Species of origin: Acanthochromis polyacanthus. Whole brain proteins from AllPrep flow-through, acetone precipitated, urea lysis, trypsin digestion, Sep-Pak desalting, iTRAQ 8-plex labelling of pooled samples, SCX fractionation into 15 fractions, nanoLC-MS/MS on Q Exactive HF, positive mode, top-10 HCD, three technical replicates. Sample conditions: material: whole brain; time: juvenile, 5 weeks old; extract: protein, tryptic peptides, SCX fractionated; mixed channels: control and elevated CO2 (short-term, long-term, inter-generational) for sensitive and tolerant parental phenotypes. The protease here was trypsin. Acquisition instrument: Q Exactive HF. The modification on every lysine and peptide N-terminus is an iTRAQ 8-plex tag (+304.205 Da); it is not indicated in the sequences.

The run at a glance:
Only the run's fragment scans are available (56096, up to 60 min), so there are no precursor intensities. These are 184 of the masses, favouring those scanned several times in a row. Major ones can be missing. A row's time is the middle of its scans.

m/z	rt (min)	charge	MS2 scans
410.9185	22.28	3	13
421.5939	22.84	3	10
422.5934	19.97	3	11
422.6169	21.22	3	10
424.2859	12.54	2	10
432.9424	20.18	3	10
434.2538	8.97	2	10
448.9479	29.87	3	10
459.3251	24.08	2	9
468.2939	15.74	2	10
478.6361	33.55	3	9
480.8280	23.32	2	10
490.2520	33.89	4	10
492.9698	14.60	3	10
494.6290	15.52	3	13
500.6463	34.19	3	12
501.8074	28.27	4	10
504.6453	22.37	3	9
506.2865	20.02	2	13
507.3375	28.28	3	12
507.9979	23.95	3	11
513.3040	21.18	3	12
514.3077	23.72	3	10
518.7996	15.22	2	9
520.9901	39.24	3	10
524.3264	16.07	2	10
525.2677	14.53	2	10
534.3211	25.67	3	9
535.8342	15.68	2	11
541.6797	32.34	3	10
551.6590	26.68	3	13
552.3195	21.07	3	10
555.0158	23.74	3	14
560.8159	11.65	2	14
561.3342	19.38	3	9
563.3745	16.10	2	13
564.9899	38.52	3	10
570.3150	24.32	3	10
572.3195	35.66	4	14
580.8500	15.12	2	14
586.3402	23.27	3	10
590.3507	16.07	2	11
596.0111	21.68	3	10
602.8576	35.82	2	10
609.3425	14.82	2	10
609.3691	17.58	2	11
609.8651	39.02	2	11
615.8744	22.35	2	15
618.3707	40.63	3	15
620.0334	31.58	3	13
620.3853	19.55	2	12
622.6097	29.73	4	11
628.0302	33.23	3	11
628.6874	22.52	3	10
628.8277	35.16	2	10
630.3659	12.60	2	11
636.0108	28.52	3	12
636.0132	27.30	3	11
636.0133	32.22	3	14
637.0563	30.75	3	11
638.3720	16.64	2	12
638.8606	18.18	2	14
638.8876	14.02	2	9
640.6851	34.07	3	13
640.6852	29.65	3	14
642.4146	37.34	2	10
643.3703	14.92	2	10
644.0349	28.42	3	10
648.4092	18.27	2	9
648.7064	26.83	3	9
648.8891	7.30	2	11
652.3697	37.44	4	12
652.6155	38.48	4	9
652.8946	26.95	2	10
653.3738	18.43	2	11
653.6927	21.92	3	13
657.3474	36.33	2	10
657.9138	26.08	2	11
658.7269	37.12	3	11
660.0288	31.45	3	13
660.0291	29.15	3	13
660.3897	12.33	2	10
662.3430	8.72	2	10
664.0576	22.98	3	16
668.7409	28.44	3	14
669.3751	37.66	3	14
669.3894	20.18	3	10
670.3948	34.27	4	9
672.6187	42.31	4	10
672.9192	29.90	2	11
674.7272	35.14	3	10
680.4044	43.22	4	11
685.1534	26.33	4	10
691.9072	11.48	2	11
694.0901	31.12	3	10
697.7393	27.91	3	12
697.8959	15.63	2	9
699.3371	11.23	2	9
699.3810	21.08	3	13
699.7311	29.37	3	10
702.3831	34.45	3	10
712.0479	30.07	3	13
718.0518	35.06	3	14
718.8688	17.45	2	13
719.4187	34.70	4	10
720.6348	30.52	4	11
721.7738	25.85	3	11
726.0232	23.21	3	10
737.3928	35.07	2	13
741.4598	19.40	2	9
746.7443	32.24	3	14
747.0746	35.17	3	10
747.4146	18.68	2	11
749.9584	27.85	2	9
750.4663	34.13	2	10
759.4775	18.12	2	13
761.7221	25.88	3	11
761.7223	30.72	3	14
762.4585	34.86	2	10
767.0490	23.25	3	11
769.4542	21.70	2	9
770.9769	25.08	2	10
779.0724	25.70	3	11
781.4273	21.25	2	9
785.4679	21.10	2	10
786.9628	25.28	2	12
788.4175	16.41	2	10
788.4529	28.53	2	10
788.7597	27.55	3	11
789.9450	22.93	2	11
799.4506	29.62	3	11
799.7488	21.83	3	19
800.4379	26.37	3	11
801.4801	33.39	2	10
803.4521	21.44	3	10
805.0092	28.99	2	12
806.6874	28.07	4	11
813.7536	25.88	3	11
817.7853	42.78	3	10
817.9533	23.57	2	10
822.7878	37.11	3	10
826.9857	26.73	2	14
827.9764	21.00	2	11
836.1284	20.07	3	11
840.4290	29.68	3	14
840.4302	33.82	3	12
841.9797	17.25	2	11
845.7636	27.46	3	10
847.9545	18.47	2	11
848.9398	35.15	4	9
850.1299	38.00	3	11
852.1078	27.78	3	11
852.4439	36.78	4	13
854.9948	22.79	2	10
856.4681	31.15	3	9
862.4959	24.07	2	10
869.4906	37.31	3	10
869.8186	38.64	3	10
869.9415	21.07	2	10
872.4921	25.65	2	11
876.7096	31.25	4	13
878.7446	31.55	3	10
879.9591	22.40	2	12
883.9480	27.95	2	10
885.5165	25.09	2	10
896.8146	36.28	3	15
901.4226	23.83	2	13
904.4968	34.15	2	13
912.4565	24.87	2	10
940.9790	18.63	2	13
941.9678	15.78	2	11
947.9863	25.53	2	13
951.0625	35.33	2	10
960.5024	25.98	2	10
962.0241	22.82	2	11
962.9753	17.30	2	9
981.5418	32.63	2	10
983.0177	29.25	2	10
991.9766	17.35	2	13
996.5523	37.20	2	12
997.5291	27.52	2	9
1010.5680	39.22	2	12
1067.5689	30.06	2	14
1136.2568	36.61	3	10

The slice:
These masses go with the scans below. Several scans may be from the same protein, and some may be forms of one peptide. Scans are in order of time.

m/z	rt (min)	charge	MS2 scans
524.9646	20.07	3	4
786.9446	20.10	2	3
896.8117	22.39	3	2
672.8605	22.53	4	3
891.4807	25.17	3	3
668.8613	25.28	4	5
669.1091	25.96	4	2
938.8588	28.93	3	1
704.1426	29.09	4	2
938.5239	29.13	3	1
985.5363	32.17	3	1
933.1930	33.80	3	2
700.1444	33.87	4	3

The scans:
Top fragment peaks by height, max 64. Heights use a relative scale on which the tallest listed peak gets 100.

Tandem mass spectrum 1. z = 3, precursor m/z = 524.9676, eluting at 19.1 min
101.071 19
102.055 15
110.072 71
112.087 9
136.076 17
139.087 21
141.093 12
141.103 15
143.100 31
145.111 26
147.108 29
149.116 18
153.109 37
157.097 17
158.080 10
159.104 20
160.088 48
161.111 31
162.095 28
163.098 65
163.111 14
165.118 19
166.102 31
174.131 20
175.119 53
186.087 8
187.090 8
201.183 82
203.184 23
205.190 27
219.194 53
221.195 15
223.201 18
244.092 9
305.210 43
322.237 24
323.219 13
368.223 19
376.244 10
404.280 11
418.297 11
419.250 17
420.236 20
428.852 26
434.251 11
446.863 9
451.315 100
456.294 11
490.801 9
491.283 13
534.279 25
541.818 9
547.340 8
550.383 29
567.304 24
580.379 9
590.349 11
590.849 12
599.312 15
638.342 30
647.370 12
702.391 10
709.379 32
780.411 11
Labelled peaks: 451.32 [y1 +K], 550.38 [y2 +V], 567.30 [b2 +FD], 638.34 [b3 +A], 709.38 [b4 +A], 780.41 [b5 +A], 102.06 [imm E], 305.21 [cleaved tag]
Ranked matches:
  FDAAANEVK (confidence 0.90)
Protein: Acyl-CoA-binding protein (A0A3Q1ENG8)

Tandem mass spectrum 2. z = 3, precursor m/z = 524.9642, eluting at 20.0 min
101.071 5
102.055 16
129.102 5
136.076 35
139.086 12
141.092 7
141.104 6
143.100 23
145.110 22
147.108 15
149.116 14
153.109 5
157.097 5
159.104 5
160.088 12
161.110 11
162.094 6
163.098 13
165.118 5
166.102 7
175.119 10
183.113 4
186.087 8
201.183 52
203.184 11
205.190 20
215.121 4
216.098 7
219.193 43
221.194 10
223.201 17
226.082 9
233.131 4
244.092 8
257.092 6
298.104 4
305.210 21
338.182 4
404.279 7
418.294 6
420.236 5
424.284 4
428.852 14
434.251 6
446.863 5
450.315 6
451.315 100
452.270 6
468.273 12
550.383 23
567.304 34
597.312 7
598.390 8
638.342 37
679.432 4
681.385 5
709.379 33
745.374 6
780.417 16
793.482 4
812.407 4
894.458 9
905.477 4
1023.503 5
Same precursor as scan 1. Shared peaks include scan 1's b2, b3, b4, b5, y1 and y2.
Labelled peaks: 451.32 [y1 +K], 550.38 [y2 +V], 679.43 [y3 +E], 468.27 [y6(2+) +AAN], 567.30 [b2 +FD], 638.34 [b3 +A], 709.38 [b4 +A], 780.42 [b5 +A], 894.46 [b6 +N], 1023.50 [b7 +E], 424.28 [a1], 681.39 [a4], 102.06 [imm E], 305.21 [cleaved tag]
Ranked matches:
  FDAAANEVK (confidence 0.99)
Protein: Acyl-CoA-binding protein (A0A3Q1ENG8)

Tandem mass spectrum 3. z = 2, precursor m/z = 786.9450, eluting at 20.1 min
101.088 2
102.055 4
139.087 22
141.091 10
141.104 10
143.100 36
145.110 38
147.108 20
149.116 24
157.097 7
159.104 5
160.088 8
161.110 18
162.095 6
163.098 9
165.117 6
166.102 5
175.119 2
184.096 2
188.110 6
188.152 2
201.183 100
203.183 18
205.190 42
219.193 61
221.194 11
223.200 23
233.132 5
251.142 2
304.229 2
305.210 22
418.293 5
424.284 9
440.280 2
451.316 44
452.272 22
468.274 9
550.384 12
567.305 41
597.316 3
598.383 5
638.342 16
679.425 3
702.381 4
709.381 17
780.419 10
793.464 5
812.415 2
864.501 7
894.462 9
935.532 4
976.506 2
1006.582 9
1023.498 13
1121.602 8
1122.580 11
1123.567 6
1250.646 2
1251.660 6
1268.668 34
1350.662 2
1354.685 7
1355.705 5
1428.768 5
Same neutral mass as scan 2, at another charge and at about the same time. Recurring here: scan 2's b4, b5, b6, b7, y1, y2, y3 and y6(2+).
Labelled peaks: 451.32 [y1 +K], 550.38 [y2 +V], 679.43 [y3 +E], 793.46 [y4 +N], 864.50 [y5 +A], 935.53 [y6 +A], 468.27 [y6(2+)], 1006.58 [y7 +A], 1121.60 [y8 +D], 452.27 [b1 +F], 567.31 [b2 +D], 638.34 [b3 +A], 709.38 [b4 +A], 780.42 [b5 +A], 894.46 [b6 +N], 1023.50 [b7 +E], 1122.58 [b8 +V], 424.28 [a1], 102.06 [imm E], 305.21 [cleaved tag]
Ranked matches:
  FDAAANEVK (confidence 0.99)
Protein: Acyl-CoA-binding protein (A0A3Q1ENG8)

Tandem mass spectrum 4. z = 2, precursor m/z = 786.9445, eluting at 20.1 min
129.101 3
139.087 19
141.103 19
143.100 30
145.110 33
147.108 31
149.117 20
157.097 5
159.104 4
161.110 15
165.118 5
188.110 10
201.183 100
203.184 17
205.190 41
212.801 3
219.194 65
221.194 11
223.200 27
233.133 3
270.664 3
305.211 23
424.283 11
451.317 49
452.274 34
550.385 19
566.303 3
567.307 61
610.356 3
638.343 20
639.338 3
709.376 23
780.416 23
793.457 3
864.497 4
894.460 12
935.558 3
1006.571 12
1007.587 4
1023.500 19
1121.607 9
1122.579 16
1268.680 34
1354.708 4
The same precursor as scan 3 and at about the same time. Recurring here: that scan's b5, b6, b7, b8, y1, y2, y7 and y8.
Labelled peaks: 451.32 [y1 +K], 550.39 [y2 +V], 1006.57 [y7], 1121.61 [y8 +D], 567.31 [b2 +FD], 638.34 [b3 +A], 709.38 [b4 +A], 780.42 [b5 +A], 894.46 [b6 +N], 1023.50 [b7 +E], 1122.58 [b8 +V], 424.28 [a1], 305.21 [cleaved tag]
Ranked matches:
  FDAAANEVK (confidence 0.99)
Protein: Acyl-CoA-binding protein (A0A3Q1ENG8)

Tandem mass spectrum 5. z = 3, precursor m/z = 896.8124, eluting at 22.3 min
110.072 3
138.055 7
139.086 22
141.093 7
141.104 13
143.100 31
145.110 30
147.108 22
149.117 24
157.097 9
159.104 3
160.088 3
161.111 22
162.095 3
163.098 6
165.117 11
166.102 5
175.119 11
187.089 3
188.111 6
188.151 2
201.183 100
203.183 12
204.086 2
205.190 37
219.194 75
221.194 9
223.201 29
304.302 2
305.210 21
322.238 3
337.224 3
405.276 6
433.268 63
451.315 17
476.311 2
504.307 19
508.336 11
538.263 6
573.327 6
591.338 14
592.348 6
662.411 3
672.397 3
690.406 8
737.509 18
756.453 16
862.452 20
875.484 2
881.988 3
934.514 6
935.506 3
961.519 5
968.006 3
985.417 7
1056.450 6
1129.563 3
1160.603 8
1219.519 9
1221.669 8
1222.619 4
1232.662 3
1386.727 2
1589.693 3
Labelled peaks: 451.32 [y1 +K], 508.34 [y2 +G], 756.45 [y4 +FT], 433.27 [b1 +Q], 504.31 [b2 +A], 591.34 [b3 +S], 690.41 [b4 +V], 862.45 [b6 +GD], 961.52 [b7 +V], 1221.67 [y9-CH4SO], 573.33 [b3-H2O], 672.40 [b4-H2O], 1386.73 [b11-NH3], 405.28 [a1], 476.31 [a2], 662.41 [a4], 305.21 [cleaved tag]
Ranked matches:
  QASVGDVNTARPGM(ox)LDFTGK (confidence 0.90)
Protein: Acyl-CoA-binding protein (A0A3Q1ENG8)

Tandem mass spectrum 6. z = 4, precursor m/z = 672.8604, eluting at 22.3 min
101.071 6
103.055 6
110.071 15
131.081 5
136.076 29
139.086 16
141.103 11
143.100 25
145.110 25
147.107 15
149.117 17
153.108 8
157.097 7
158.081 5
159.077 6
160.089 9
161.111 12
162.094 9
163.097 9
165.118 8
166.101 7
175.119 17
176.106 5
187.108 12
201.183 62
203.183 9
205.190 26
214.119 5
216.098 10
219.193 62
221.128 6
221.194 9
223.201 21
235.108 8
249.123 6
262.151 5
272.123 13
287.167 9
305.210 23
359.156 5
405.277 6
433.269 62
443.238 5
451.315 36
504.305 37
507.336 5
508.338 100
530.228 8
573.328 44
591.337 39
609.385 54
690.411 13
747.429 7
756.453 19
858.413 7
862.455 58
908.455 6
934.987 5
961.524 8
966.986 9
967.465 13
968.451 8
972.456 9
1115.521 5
Same neutral mass as scan 5, in a different charge state and at about the same time. Recurring here: scan 5's b2, b3, b4, b6, b7, y1, y2 and y4.
Labelled peaks: 451.32 [y1 +K], 508.34 [y2 +G], 609.39 [y3 +T], 756.45 [y4 +F], 433.27 [b1 +Q], 504.31 [b2 +A], 591.34 [b3 +S], 690.41 [b4 +V], 747.43 [b5 +G], 862.46 [b6 +D], 961.52 [b7 +V], 966.99 [b16(2+)], 573.33 [b3-H2O], 405.28 [a1], 131.08 [internal-AS-CO], 157.10 [internal-VG], 159.08 [internal-AS], 187.11 [internal-SV], 214.12 [internal-VN], 216.10 [internal-NT], 221.13 [internal-FT-CO], 249.12 [internal-FT], 272.12 [internal-VGD], 359.16 [internal-SVGD], 443.24 [internal-NTAR], 530.23 [internal-PGM(ox)LD], 101.07 [imm Q], 305.21 [cleaved tag]
Ranked matches:
  QASVGDVNTARPGM(ox)LDFTGK (confidence 0.98)
Protein: Acyl-CoA-binding protein (A0A3Q1ENG8)

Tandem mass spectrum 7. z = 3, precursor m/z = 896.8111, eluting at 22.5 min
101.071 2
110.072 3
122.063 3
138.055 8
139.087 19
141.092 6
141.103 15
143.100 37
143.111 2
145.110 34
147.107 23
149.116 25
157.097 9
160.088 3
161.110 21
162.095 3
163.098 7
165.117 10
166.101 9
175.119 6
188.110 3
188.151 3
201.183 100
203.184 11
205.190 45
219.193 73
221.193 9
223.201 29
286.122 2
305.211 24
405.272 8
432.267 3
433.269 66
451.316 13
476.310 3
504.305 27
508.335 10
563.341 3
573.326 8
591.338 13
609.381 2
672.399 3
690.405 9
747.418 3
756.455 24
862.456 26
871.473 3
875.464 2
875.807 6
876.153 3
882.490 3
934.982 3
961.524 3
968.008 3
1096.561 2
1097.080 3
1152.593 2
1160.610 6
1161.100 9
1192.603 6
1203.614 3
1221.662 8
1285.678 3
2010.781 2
Same neutral mass as scan 6, at another charge and at about the same time. Recurring here: that scan's b4, b5, b6, b7, y1, y2, y3 and y4.
Labelled peaks: 451.32 [y1 +K], 508.34 [y2 +G], 609.38 [y3 +T], 756.46 [y4 +F], 871.47 [y5 +D], 1285.68 [y9], 433.27 [b1 +Q], 504.31 [b2 +A], 591.34 [b3 +S], 690.41 [b4 +V], 747.42 [b5 +G], 862.46 [b6 +D], 961.52 [b7 +V], 573.33 [b3-H2O], 672.40 [b4-H2O], 405.27 [a1], 476.31 [a2], 563.34 [a3], 101.07 [imm Q], 305.21 [cleaved tag]
Ranked matches:
  QASVGDVNTARPGM(ox)LDFTGK (confidence 0.98)
Protein: Acyl-CoA-binding protein (A0A3Q1ENG8)

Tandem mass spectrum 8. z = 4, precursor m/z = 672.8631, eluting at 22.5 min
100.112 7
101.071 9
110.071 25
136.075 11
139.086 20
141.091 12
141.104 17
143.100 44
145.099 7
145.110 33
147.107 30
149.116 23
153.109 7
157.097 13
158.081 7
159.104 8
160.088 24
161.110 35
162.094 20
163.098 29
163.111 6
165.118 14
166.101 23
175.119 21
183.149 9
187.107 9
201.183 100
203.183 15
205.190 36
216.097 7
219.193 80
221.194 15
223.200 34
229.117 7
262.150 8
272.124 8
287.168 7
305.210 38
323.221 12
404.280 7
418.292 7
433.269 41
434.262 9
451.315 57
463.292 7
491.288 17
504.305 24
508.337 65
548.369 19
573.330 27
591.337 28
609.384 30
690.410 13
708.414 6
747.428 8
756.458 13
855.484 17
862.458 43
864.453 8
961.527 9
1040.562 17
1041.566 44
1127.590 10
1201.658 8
The same neutral mass as scan 5, in a different charge state and at about the same time. Shared peaks include scan 5's b2, b3, b4, b6, b7, y1, y2 and y4.
Labelled peaks: 451.32 [y1 +K], 508.34 [y2 +G], 609.38 [y3 +T], 756.46 [y4 +F], 864.45 [y13(2+)], 433.27 [b1 +Q], 504.31 [b2 +A], 591.34 [b3 +S], 690.41 [b4 +V], 747.43 [b5 +G], 862.46 [b6 +D], 961.53 [b7 +V], 573.33 [b3-H2O], 272.12 [internal-VGD], 101.07 [imm Q], 305.21 [cleaved tag]
Ranked matches:
  QASVGDVNTARPGM(ox)LDFTGK (confidence 0.98)
Protein: Acyl-CoA-binding protein (A0A3Q1ENG8)

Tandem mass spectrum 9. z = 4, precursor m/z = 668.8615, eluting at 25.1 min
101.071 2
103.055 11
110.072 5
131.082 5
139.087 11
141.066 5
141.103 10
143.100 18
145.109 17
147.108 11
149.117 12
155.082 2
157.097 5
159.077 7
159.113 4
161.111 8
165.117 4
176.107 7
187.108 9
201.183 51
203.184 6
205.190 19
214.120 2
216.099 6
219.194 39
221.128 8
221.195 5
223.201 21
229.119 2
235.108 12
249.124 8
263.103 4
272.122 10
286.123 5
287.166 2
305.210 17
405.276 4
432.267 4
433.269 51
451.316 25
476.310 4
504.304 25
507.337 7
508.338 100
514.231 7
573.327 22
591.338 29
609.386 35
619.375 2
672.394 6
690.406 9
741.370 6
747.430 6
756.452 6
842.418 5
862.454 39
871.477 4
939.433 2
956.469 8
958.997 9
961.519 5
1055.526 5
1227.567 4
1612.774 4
Relative to scan 7, this peptide measures about 15.99 Da lighter. Shared peaks include that scan's b5, b6, b7, y1, y2, y3, y4 and y5.
Labelled peaks: 451.32 [y1 +K], 508.34 [y2 +G], 609.39 [y3 +T], 756.45 [y4 +F], 871.48 [y5 +D], 433.27 [b1 +Q], 504.30 [b2 +A], 591.34 [b3 +S], 690.41 [b4 +V], 747.43 [b5 +G], 862.45 [b6 +D], 961.52 [b7 +V], 959.00 [b16(2+)], 573.33 [b3-H2O], 672.39 [b4-H2O], 405.28 [a1], 476.31 [a2], 131.08 [internal-AS-CO], 141.07 [internal-AS-H2O], 155.08 [internal-PG], 157.10 [internal-VG], 159.08 [internal-AS], 159.11 [internal-SV-CO], 187.11 [internal-SV], 214.12 [internal-VN], 216.10 [internal-NT], 221.13 [internal-FT-CO], 229.12 [internal-LD], 235.11 [internal-DF-CO], 249.12 [internal-FT], 263.10 [internal-DF], 272.12 [internal-VGD], 286.12 [internal-PGM], 514.23 [internal-PGMLD], 101.07 [imm Q], 305.21 [cleaved tag]
Ranked matches:
  QASVGDVNTARPGMLDFTGK (confidence 0.99)
Protein: Acyl-CoA-binding protein (A0A3Q1ENG8)

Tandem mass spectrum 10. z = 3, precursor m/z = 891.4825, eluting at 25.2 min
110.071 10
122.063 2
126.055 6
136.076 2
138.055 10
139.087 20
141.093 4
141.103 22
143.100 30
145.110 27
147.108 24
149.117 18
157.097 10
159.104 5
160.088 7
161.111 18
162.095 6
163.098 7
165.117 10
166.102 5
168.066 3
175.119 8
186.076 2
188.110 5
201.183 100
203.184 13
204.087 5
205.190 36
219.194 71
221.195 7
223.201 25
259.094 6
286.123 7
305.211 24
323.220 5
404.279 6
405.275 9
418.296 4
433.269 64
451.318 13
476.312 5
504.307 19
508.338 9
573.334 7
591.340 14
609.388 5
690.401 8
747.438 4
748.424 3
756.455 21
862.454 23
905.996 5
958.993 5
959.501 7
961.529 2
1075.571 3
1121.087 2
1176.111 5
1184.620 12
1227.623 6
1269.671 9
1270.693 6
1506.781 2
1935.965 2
Same neutral mass as scan 9, in a different charge state and at about the same time. The peaks in common include that scan's b5, b6, b7, b16(2+), y1, y2, y3 and y4.
Labelled peaks: 451.32 [y1 +K], 508.34 [y2 +G], 609.39 [y3 +T], 756.46 [y4 +F], 1269.67 [y9], 906.00 [y14(2+)], 433.27 [b1 +Q], 504.31 [b2 +A], 591.34 [b3 +S], 690.40 [b4 +V], 747.44 [b5 +G], 862.45 [b6 +D], 961.53 [b7 +V], 1075.57 [b8 +N], 958.99 [b16(2+)], 573.33 [b3-H2O], 405.28 [a1], 476.31 [a2], 286.12 [internal-PGM], 305.21 [cleaved tag], 959.50 [b16(2+) M+1]
Ranked matches:
  QASVGDVNTARPGMLDFTGK (confidence 0.99)
Protein: Acyl-CoA-binding protein (A0A3Q1ENG8)

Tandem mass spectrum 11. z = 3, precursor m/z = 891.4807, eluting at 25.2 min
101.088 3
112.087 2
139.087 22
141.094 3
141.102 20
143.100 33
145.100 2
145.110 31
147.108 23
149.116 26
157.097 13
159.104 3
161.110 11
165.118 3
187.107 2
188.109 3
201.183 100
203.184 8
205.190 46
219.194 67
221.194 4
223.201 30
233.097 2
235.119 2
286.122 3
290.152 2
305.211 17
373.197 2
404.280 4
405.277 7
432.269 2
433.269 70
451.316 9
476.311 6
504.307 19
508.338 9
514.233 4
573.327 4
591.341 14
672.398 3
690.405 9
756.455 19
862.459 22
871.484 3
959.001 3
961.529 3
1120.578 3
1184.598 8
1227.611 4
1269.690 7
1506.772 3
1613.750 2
The same neutral mass as scan 9, in a different charge state and at about the same time. Recurring here: scan 9's b4, b6, b7, b16(2+), y1, y2, y4 and y5.
Labelled peaks: 451.32 [y1 +K], 508.34 [y2 +G], 756.46 [y4 +FT], 871.48 [y5 +D], 1269.69 [y9], 1120.58 [y19(2+)], 433.27 [b1 +Q], 504.31 [b2 +A], 591.34 [b3 +S], 690.41 [b4 +V], 862.46 [b6 +GD], 961.53 [b7 +V], 959.00 [b16(2+)], 573.33 [b3-H2O], 672.40 [b4-H2O], 405.28 [a1], 476.31 [a2], 286.12 [internal-PGM], 514.23 [internal-PGMLD], 112.09 [imm R-NH3], 305.21 [cleaved tag]
Ranked matches:
  QASVGDVNTARPGMLDFTGK (confidence 0.99)
Protein: Acyl-CoA-binding protein (A0A3Q1ENG8)

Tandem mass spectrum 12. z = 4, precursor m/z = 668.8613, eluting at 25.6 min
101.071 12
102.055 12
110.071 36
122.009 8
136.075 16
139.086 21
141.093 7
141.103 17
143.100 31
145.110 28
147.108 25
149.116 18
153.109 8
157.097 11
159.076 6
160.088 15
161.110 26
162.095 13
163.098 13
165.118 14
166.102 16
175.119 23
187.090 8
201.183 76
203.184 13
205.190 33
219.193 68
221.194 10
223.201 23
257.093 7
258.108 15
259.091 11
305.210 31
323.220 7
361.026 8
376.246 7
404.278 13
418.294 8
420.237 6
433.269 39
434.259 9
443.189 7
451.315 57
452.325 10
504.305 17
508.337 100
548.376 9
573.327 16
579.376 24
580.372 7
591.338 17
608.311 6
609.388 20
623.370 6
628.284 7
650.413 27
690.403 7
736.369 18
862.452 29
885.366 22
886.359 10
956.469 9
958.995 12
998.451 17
Same precursor as scan 9 and at about the same time. The peaks in common include scan 9's b2, b3, b4, b6, b16(2+), y1, y2 and y3.
Labelled peaks: 451.32 [y1 +K], 508.34 [y2 +G], 609.39 [y3 +T], 433.27 [b1 +Q], 504.31 [b2 +A], 591.34 [b3 +S], 690.40 [b4 +V], 862.45 [b6 +GD], 959.00 [b16(2+)], 573.33 [b3-H2O], 101.07 [imm Q], 305.21 [cleaved tag]
Ranked matches:
  QASVGDVNTARPGMLDFTGK (confidence 0.90)
Protein: Acyl-CoA-binding protein (A0A3Q1ENG8)

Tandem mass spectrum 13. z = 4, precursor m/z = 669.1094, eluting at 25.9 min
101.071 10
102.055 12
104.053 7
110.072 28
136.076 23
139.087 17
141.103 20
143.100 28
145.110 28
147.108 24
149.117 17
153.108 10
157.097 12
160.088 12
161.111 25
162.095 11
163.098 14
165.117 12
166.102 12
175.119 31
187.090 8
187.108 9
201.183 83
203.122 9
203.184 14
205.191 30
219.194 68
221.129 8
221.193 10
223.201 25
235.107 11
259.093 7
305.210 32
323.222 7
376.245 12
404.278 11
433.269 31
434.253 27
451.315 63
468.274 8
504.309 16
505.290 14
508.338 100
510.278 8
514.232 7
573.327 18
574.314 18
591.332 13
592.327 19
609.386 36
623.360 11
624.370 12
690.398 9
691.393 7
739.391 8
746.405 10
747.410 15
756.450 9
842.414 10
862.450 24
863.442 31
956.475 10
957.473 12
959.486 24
Against scan 10, the neutral mass is about 0.98 Da heavier. Recurring here: that scan's b2, b3, b4, b6, y1, y2, y3 and y4. Shifted by that mass, divided by the ion's charge: scan 10's b16(2+) to 959.49.
Labelled peaks: 451.32 [y1 +K], 508.34 [y2 +G], 609.39 [y3 +T], 756.45 [y4 +F], 433.27 [b1 +Q], 504.31 [b2 +A], 591.33 [b3 +S], 690.40 [b4 +V], 862.45 [b6 +GD], 959.49 [b16(2+)], 573.33 [b3-H2O], 574.31 [b3-NH3], 514.23 [internal-PGMLD], 101.07 [imm Q], 104.05 [imm M], 305.21 [cleaved tag]
Ranked matches:
  QASVGDVN(deam)TARPGMLDFTGK (confidence 0.60)
  QASVGDVNTARPGMLDFTGK as its M+1 isotope (confidence 0.10)
  Q(deam)ASVGDVNTARPGMLDFTGK (confidence 0.10)
Protein: Acyl-CoA-binding protein (A0A3Q1ENG8), if the peptide is right

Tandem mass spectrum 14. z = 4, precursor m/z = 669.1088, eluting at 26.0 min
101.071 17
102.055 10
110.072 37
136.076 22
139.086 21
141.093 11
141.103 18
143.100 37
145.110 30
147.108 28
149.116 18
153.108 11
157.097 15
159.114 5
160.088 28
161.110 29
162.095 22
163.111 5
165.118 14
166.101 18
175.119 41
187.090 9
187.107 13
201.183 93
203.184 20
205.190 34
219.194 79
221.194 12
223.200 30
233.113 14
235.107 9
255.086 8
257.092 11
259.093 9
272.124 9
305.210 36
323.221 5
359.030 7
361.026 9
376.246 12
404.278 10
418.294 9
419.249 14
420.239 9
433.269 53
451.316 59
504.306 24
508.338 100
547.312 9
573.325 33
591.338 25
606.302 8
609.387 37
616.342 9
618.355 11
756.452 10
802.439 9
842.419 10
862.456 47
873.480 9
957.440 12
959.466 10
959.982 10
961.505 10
Against scan 10, this peptide measures about 0.98 Da heavier. Recurring here: scan 10's b1, b2, b3, b6, y1, y2, y3 and y4.
Labelled peaks: 451.32 [y1 +K], 508.34 [y2 +G], 609.39 [y3 +T], 756.45 [y4 +F], 433.27 [b1 +Q], 504.31 [b2 +A], 591.34 [b3 +S], 862.46 [b6 +VGD], 573.33 [b3-H2O], 272.12 [internal-VGD], 101.07 [imm Q], 305.21 [cleaved tag]
Ranked matches:
  QASVGDVN(deam)TARPGMLDFTGK (confidence 0.55)
  QASVGDVNTARPGMLDFTGK as its M+1 isotope (confidence 0.20)
Protein: Acyl-CoA-binding protein (A0A3Q1ENG8), if the peptide is right

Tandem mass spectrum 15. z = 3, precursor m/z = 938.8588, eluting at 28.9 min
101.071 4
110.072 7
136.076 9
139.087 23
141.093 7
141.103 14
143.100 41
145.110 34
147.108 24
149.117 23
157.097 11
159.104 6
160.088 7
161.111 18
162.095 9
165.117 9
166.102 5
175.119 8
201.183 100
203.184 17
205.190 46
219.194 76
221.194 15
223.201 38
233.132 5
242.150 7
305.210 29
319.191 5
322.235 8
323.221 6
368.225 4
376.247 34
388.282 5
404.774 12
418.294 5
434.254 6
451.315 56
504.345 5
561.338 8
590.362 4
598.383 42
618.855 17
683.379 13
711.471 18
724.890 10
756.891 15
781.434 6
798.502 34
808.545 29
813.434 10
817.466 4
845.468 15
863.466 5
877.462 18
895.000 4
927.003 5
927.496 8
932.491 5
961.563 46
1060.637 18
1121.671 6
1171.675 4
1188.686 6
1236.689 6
Labelled peaks: 451.32 [y1 +K], 598.38 [y2 +F], 711.47 [y3 +L], 798.50 [y4 +S], 961.56 [y5 +Y], 1060.64 [y6 +V], 1188.69 [y7 +Q], 376.25 [b1 +A], 808.55 [b2 +K], 404.77 [b2(2+)], 1121.67 [b5 +PTD], 561.34 [b5(2+)], 1236.69 [b6 +D], 618.86 [b6(2+)], 683.38 [b7(2+) +E], 756.89 [b8(2+) +M(ox)], 813.43 [b9(2+) +L], 877.46 [b10(2+) +Q], 927.00 [b11(2+) +V], 1171.68 [y7-NH3], 101.07 [imm Q], 136.08 [imm Y], 305.21 [cleaved tag], 927.50 [b11(2+) M+1]
Ranked matches:
  AKPTDDEM(ox)LQVYSLFK as its M+1 isotope (confidence 0.99)
Protein: Acyl-CoA-binding protein (A0A3Q1ENG8)

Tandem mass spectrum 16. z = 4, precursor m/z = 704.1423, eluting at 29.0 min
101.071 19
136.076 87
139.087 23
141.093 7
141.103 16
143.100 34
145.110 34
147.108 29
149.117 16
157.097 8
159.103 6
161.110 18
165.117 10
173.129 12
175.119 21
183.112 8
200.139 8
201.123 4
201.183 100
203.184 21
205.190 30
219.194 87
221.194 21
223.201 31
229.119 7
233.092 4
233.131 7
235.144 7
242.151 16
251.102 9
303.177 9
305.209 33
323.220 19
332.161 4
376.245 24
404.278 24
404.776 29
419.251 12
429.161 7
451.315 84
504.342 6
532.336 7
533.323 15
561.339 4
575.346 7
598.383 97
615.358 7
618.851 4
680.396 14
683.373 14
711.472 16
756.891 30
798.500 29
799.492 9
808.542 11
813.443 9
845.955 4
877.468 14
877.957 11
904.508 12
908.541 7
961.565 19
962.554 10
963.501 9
Labelled peaks: 451.32 [y1 +K], 598.38 [y2 +F], 711.47 [y3 +L], 798.50 [y4 +S], 961.57 [y5 +Y], 376.25 [b1 +A], 808.54 [b2 +K], 404.78 [b2(2+)], 561.34 [b5(2+) +PTD], 618.85 [b6(2+) +D], 683.37 [b7(2+) +E], 756.89 [b8(2+) +M(ox)], 813.44 [b9(2+) +L], 877.47 [b10(2+) +Q], 429.16 [internal-PTDD], 101.07 [imm Q], 136.08 [imm Y], 305.21 [cleaved tag]
Ranked matches:
  AKPTDDEM(ox)LQVYSLFK (confidence 0.99)
Protein: Acyl-CoA-binding protein (A0A3Q1ENG8)

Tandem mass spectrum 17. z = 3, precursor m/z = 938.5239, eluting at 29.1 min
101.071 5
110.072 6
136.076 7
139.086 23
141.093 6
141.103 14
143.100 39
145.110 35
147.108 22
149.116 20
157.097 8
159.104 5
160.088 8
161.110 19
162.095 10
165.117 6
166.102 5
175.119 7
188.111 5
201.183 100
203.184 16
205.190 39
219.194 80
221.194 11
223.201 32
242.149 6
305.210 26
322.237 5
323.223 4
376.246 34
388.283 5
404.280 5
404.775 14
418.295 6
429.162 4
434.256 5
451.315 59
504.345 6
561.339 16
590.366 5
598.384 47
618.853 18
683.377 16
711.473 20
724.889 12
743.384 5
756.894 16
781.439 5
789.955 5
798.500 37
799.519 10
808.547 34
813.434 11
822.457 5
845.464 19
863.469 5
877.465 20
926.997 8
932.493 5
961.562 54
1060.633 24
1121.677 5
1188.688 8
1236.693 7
Same neutral mass as scan 16, in a different charge state and at about the same time. The peaks in common include scan 16's b8(2+), b9(2+), b10(2+), y1, y2, y3, y4 and y5.
Labelled peaks: 451.32 [y1 +K], 598.38 [y2 +F], 711.47 [y3 +L], 798.50 [y4 +S], 961.56 [y5 +Y], 1060.63 [y6 +V], 1188.69 [y7 +Q], 376.25 [b1 +A], 808.55 [b2 +K], 404.78 [b2(2+)], 1121.68 [b5 +PTD], 561.34 [b5(2+)], 1236.69 [b6 +D], 618.85 [b6(2+)], 683.38 [b7(2+) +E], 756.89 [b8(2+) +M(ox)], 813.43 [b9(2+) +L], 877.47 [b10(2+) +Q], 927.00 [b11(2+) +V], 242.15 [internal-LQ], 429.16 [internal-PTDD], 101.07 [imm Q], 136.08 [imm Y], 305.21 [cleaved tag]
Ranked matches:
  AKPTDDEM(ox)LQVYSLFK (confidence 0.99)
Protein: Acyl-CoA-binding protein (A0A3Q1ENG8)

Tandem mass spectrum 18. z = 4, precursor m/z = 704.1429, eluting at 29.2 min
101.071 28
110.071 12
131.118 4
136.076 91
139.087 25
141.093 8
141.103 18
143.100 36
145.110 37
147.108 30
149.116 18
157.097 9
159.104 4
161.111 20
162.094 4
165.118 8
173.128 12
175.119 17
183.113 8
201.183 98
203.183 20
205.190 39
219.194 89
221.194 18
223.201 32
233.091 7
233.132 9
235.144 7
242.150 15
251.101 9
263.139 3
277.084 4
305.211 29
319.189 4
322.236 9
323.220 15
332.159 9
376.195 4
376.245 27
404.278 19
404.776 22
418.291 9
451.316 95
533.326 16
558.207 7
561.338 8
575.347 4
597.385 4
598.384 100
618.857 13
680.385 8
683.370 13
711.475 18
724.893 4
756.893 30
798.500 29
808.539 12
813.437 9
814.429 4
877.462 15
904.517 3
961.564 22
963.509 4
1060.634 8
The same precursor as scan 16 and at about the same time. The peaks in common include that scan's b8(2+), b9(2+), b10(2+), y1, y2, y3, y4 and y5.
Labelled peaks: 451.32 [y1 +K], 598.38 [y2 +F], 711.48 [y3 +L], 798.50 [y4 +S], 961.56 [y5 +Y], 1060.63 [y6 +V], 376.25 [b1 +A], 808.54 [b2 +K], 404.78 [b2(2+)], 561.34 [b5(2+) +PTD], 618.86 [b6(2+) +D], 683.37 [b7(2+) +E], 756.89 [b8(2+) +M(ox)], 813.44 [b9(2+) +L], 877.46 [b10(2+) +Q], 101.07 [imm Q], 136.08 [imm Y], 305.21 [cleaved tag]
Ranked matches:
  AKPTDDEM(ox)LQVYSLFK (confidence 0.99)
Protein: Acyl-CoA-binding protein (A0A3Q1ENG8)

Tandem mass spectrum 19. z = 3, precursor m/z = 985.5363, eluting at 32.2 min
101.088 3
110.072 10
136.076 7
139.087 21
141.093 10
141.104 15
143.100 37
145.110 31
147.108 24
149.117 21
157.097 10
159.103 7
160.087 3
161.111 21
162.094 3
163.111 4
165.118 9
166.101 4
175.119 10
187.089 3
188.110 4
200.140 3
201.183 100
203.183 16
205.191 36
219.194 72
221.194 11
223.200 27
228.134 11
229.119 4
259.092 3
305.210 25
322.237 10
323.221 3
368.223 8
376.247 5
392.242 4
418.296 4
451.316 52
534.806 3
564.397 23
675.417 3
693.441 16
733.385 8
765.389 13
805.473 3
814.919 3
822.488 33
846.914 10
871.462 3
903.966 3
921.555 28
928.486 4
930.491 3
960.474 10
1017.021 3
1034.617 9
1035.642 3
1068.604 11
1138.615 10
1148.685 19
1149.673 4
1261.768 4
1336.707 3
Labelled peaks: 451.32 [y1 +K], 564.40 [y2 +L], 693.44 [y3 +E], 822.49 [y4 +E], 921.56 [y5 +V], 1034.62 [y6 +L], 1148.69 [y7 +N], 1261.77 [y8 +I], 392.24 [b1 +S], 1068.60 [b4 +KED], 534.81 [b4(2+)], 765.39 [b8(2+)], 846.91 [b9(2+) +Y], 960.47 [b11(2+) +IN], 1017.02 [b12(2+) +L], 805.47 [y4-NH3], 136.08 [imm Y], 305.21 [cleaved tag]
Ranked matches:
  SKEDAM(ox)NEYINLVEELK as its M+1 isotope (confidence 0.99)
Protein: Acyl-CoA-binding protein (A0A3Q1ENG8)

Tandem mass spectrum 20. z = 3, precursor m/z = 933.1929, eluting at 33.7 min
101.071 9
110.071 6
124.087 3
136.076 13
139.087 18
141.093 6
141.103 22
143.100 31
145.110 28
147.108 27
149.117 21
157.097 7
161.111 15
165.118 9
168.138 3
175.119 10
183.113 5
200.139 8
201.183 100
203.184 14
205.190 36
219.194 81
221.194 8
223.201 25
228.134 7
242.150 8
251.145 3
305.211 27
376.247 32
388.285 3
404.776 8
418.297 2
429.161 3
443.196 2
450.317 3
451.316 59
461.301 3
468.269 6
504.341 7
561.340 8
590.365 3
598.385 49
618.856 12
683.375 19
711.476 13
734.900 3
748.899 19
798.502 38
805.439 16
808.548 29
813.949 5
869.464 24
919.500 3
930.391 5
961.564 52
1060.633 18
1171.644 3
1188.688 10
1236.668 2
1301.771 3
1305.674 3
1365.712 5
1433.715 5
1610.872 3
Against scan 16, the neutral mass is about 15.98 Da lighter. Shared peaks include scan 16's b5(2+), b6(2+), b7(2+), y1, y2, y3, y4 and y5. Moved by the same mass, divided by the ion's charge: that scan's b8(2+) to 748.90, b9(2+) to 805.44, b10(2+) to 869.46.
Labelled peaks: 451.32 [y1 +K], 598.39 [y2 +F], 711.48 [y3 +L], 798.50 [y4 +S], 961.56 [y5 +Y], 1060.63 [y6 +V], 1188.69 [y7 +Q], 1301.77 [y8 +L], 376.25 [b1 +A], 808.55 [b2 +K], 404.78 [b2(2+)], 561.34 [b5(2+) +PTD], 618.86 [b6(2+) +D], 683.38 [b7(2+) +E], 748.90 [b8(2+) +M], 805.44 [b9(2+) +L], 869.46 [b10(2+) +Q], 200.14 [internal-QV-CO], 228.13 [internal-QV], 242.15 [internal-LQ], 429.16 [internal-PTDD], 101.07 [imm Q], 136.08 [imm Y], 305.21 [cleaved tag]
Ranked matches:
  AKPTDDEMLQVYSLFK (confidence 0.99)
Protein: Acyl-CoA-binding protein (A0A3Q1ENG8)

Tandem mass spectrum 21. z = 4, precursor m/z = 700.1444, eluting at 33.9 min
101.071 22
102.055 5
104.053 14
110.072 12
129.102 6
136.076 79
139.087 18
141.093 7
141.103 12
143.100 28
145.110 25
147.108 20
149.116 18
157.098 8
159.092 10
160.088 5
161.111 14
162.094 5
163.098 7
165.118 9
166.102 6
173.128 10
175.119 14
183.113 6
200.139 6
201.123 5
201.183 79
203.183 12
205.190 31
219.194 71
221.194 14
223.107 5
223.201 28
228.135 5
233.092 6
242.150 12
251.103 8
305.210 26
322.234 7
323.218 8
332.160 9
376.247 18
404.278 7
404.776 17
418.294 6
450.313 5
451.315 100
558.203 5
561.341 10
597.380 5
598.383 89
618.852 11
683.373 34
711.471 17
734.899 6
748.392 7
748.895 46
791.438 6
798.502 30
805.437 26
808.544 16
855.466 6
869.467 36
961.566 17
The same neutral mass as scan 20, at another charge and at about the same time. Shared peaks include that scan's b8(2+), b9(2+), b10(2+), y1, y2, y3, y4 and y5.
Labelled peaks: 451.32 [y1 +K], 598.38 [y2 +F], 711.47 [y3 +L], 798.50 [y4 +S], 961.57 [y5 +Y], 376.25 [b1 +A], 808.54 [b2 +K], 404.78 [b2(2+)], 561.34 [b5(2+) +PTD], 618.85 [b6(2+) +D], 683.37 [b7(2+) +E], 748.90 [b8(2+) +M], 805.44 [b9(2+) +L], 869.47 [b10(2+) +Q], 173.13 [internal-SL-CO], 183.11 [internal-SL-H2O], 200.14 [internal-QV-CO], 201.12 [internal-SL], 223.11 [internal-YS-CO], 228.14 [internal-QV], 233.09 [internal-YS-H2O], 242.15 [internal-LQ], 251.10 [internal-YS], 558.20 [internal-PTDDE], 101.07 [imm Q], 102.06 [imm E], 104.05 [imm M], 136.08 [imm Y], 305.21 [cleaved tag]
Ranked matches:
  AKPTDDEMLQVYSLFK (confidence 0.99)
Protein: Acyl-CoA-binding protein (A0A3Q1ENG8)

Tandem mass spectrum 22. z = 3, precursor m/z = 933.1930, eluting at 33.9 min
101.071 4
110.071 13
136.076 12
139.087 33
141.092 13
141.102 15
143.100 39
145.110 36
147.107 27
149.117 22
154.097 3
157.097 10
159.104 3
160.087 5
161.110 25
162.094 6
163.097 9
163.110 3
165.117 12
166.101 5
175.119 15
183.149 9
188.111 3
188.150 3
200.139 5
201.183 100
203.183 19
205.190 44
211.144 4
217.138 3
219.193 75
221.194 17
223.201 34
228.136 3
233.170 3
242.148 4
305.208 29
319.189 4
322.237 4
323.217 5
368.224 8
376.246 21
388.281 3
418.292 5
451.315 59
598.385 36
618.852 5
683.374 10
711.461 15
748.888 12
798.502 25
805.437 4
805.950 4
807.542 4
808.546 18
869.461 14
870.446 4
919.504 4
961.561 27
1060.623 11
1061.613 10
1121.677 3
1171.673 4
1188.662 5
The same precursor as scan 20 and at about the same time. Shared peaks include scan 20's b9(2+), b10(2+), y1, y2, y3, y4, y5 and y6.
Labelled peaks: 451.32 [y1 +K], 598.39 [y2 +F], 711.46 [y3 +L], 798.50 [y4 +S], 961.56 [y5 +Y], 1060.62 [y6 +V], 376.25 [b1 +A], 808.55 [b2 +K], 1121.68 [b5 +PTD], 618.85 [b6(2+) +D], 683.37 [b7(2+) +E], 748.89 [b8(2+) +M], 805.44 [b9(2+) +L], 869.46 [b10(2+) +Q], 1171.67 [y7-NH3], 101.07 [imm Q], 136.08 [imm Y], 305.21 [cleaved tag]
Ranked matches:
  AKPTDDEMLQVYSLFK (confidence 0.99)
Protein: Acyl-CoA-binding protein (A0A3Q1ENG8)

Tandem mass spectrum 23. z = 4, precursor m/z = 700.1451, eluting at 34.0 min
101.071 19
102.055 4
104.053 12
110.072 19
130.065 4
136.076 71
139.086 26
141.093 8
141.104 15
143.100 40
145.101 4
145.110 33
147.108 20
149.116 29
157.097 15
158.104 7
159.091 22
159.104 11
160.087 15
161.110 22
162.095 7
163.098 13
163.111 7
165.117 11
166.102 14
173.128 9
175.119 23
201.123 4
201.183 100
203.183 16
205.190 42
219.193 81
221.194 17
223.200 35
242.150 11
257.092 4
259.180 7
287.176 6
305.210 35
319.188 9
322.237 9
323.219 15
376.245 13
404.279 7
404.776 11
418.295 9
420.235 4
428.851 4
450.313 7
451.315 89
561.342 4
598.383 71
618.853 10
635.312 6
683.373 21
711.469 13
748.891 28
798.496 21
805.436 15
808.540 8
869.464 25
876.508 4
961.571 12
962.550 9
Same precursor as scan 21 and at about the same time. Shared peaks include scan 21's b8(2+), b9(2+), b10(2+), y1, y2, y3, y4 and y5.
Labelled peaks: 451.32 [y1 +K], 598.38 [y2 +F], 711.47 [y3 +L], 798.50 [y4 +S], 961.57 [y5 +Y], 376.25 [b1 +A], 808.54 [b2 +K], 404.78 [b2(2+)], 561.34 [b5(2+) +PTD], 618.85 [b6(2+) +D], 683.37 [b7(2+) +E], 748.89 [b8(2+) +M], 805.44 [b9(2+) +L], 869.46 [b10(2+) +Q], 101.07 [imm Q], 102.06 [imm E], 104.05 [imm M], 136.08 [imm Y], 305.21 [cleaved tag]
Ranked matches:
  AKPTDDEMLQVYSLFK (confidence 0.99)
Protein: Acyl-CoA-binding protein (A0A3Q1ENG8)

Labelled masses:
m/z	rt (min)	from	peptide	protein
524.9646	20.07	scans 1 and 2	FDAAANEVK	Acyl-CoA-binding protein (A0A3Q1ENG8)
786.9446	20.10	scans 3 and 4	FDAAANEVK	Acyl-CoA-binding protein (A0A3Q1ENG8)
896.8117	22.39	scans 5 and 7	QASVGDVNTARPGM(ox)LDFTGK	Acyl-CoA-binding protein (A0A3Q1ENG8)
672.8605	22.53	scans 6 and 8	QASVGDVNTARPGM(ox)LDFTGK	Acyl-CoA-binding protein (A0A3Q1ENG8)
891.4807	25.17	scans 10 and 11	QASVGDVNTARPGMLDFTGK	Acyl-CoA-binding protein (A0A3Q1ENG8)
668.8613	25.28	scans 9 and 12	QASVGDVNTARPGMLDFTGK	Acyl-CoA-binding protein (A0A3Q1ENG8)
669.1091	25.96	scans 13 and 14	QASVGDVN(deam)TARPGMLDFTGK (uncertain)	Acyl-CoA-binding protein (A0A3Q1ENG8), if the peptide is right
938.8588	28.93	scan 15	AKPTDDEM(ox)LQVYSLFK as its M+1 isotope	Acyl-CoA-binding protein (A0A3Q1ENG8)
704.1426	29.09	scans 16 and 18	AKPTDDEM(ox)LQVYSLFK	Acyl-CoA-binding protein (A0A3Q1ENG8)
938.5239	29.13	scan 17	AKPTDDEM(ox)LQVYSLFK	Acyl-CoA-binding protein (A0A3Q1ENG8)
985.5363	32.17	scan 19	SKEDAM(ox)NEYINLVEELK as its M+1 isotope	Acyl-CoA-binding protein (A0A3Q1ENG8)
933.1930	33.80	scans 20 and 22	AKPTDDEMLQVYSLFK	Acyl-CoA-binding protein (A0A3Q1ENG8)
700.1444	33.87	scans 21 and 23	AKPTDDEMLQVYSLFK	Acyl-CoA-binding protein (A0A3Q1ENG8)

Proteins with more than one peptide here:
- Scans 1, 2, 3, 4, 5, 6, 7, 8, 9, 10, 11, 12, 15, 16, 17, 18, 19, 20, 21, 22 and 23: 4 peptides of Acyl-CoA-binding protein (A0A3Q1ENG8). These scans cover residues 8-16, 20-55 and 68-84 of its 187 residues. Scans 13 and 14 may belong here too.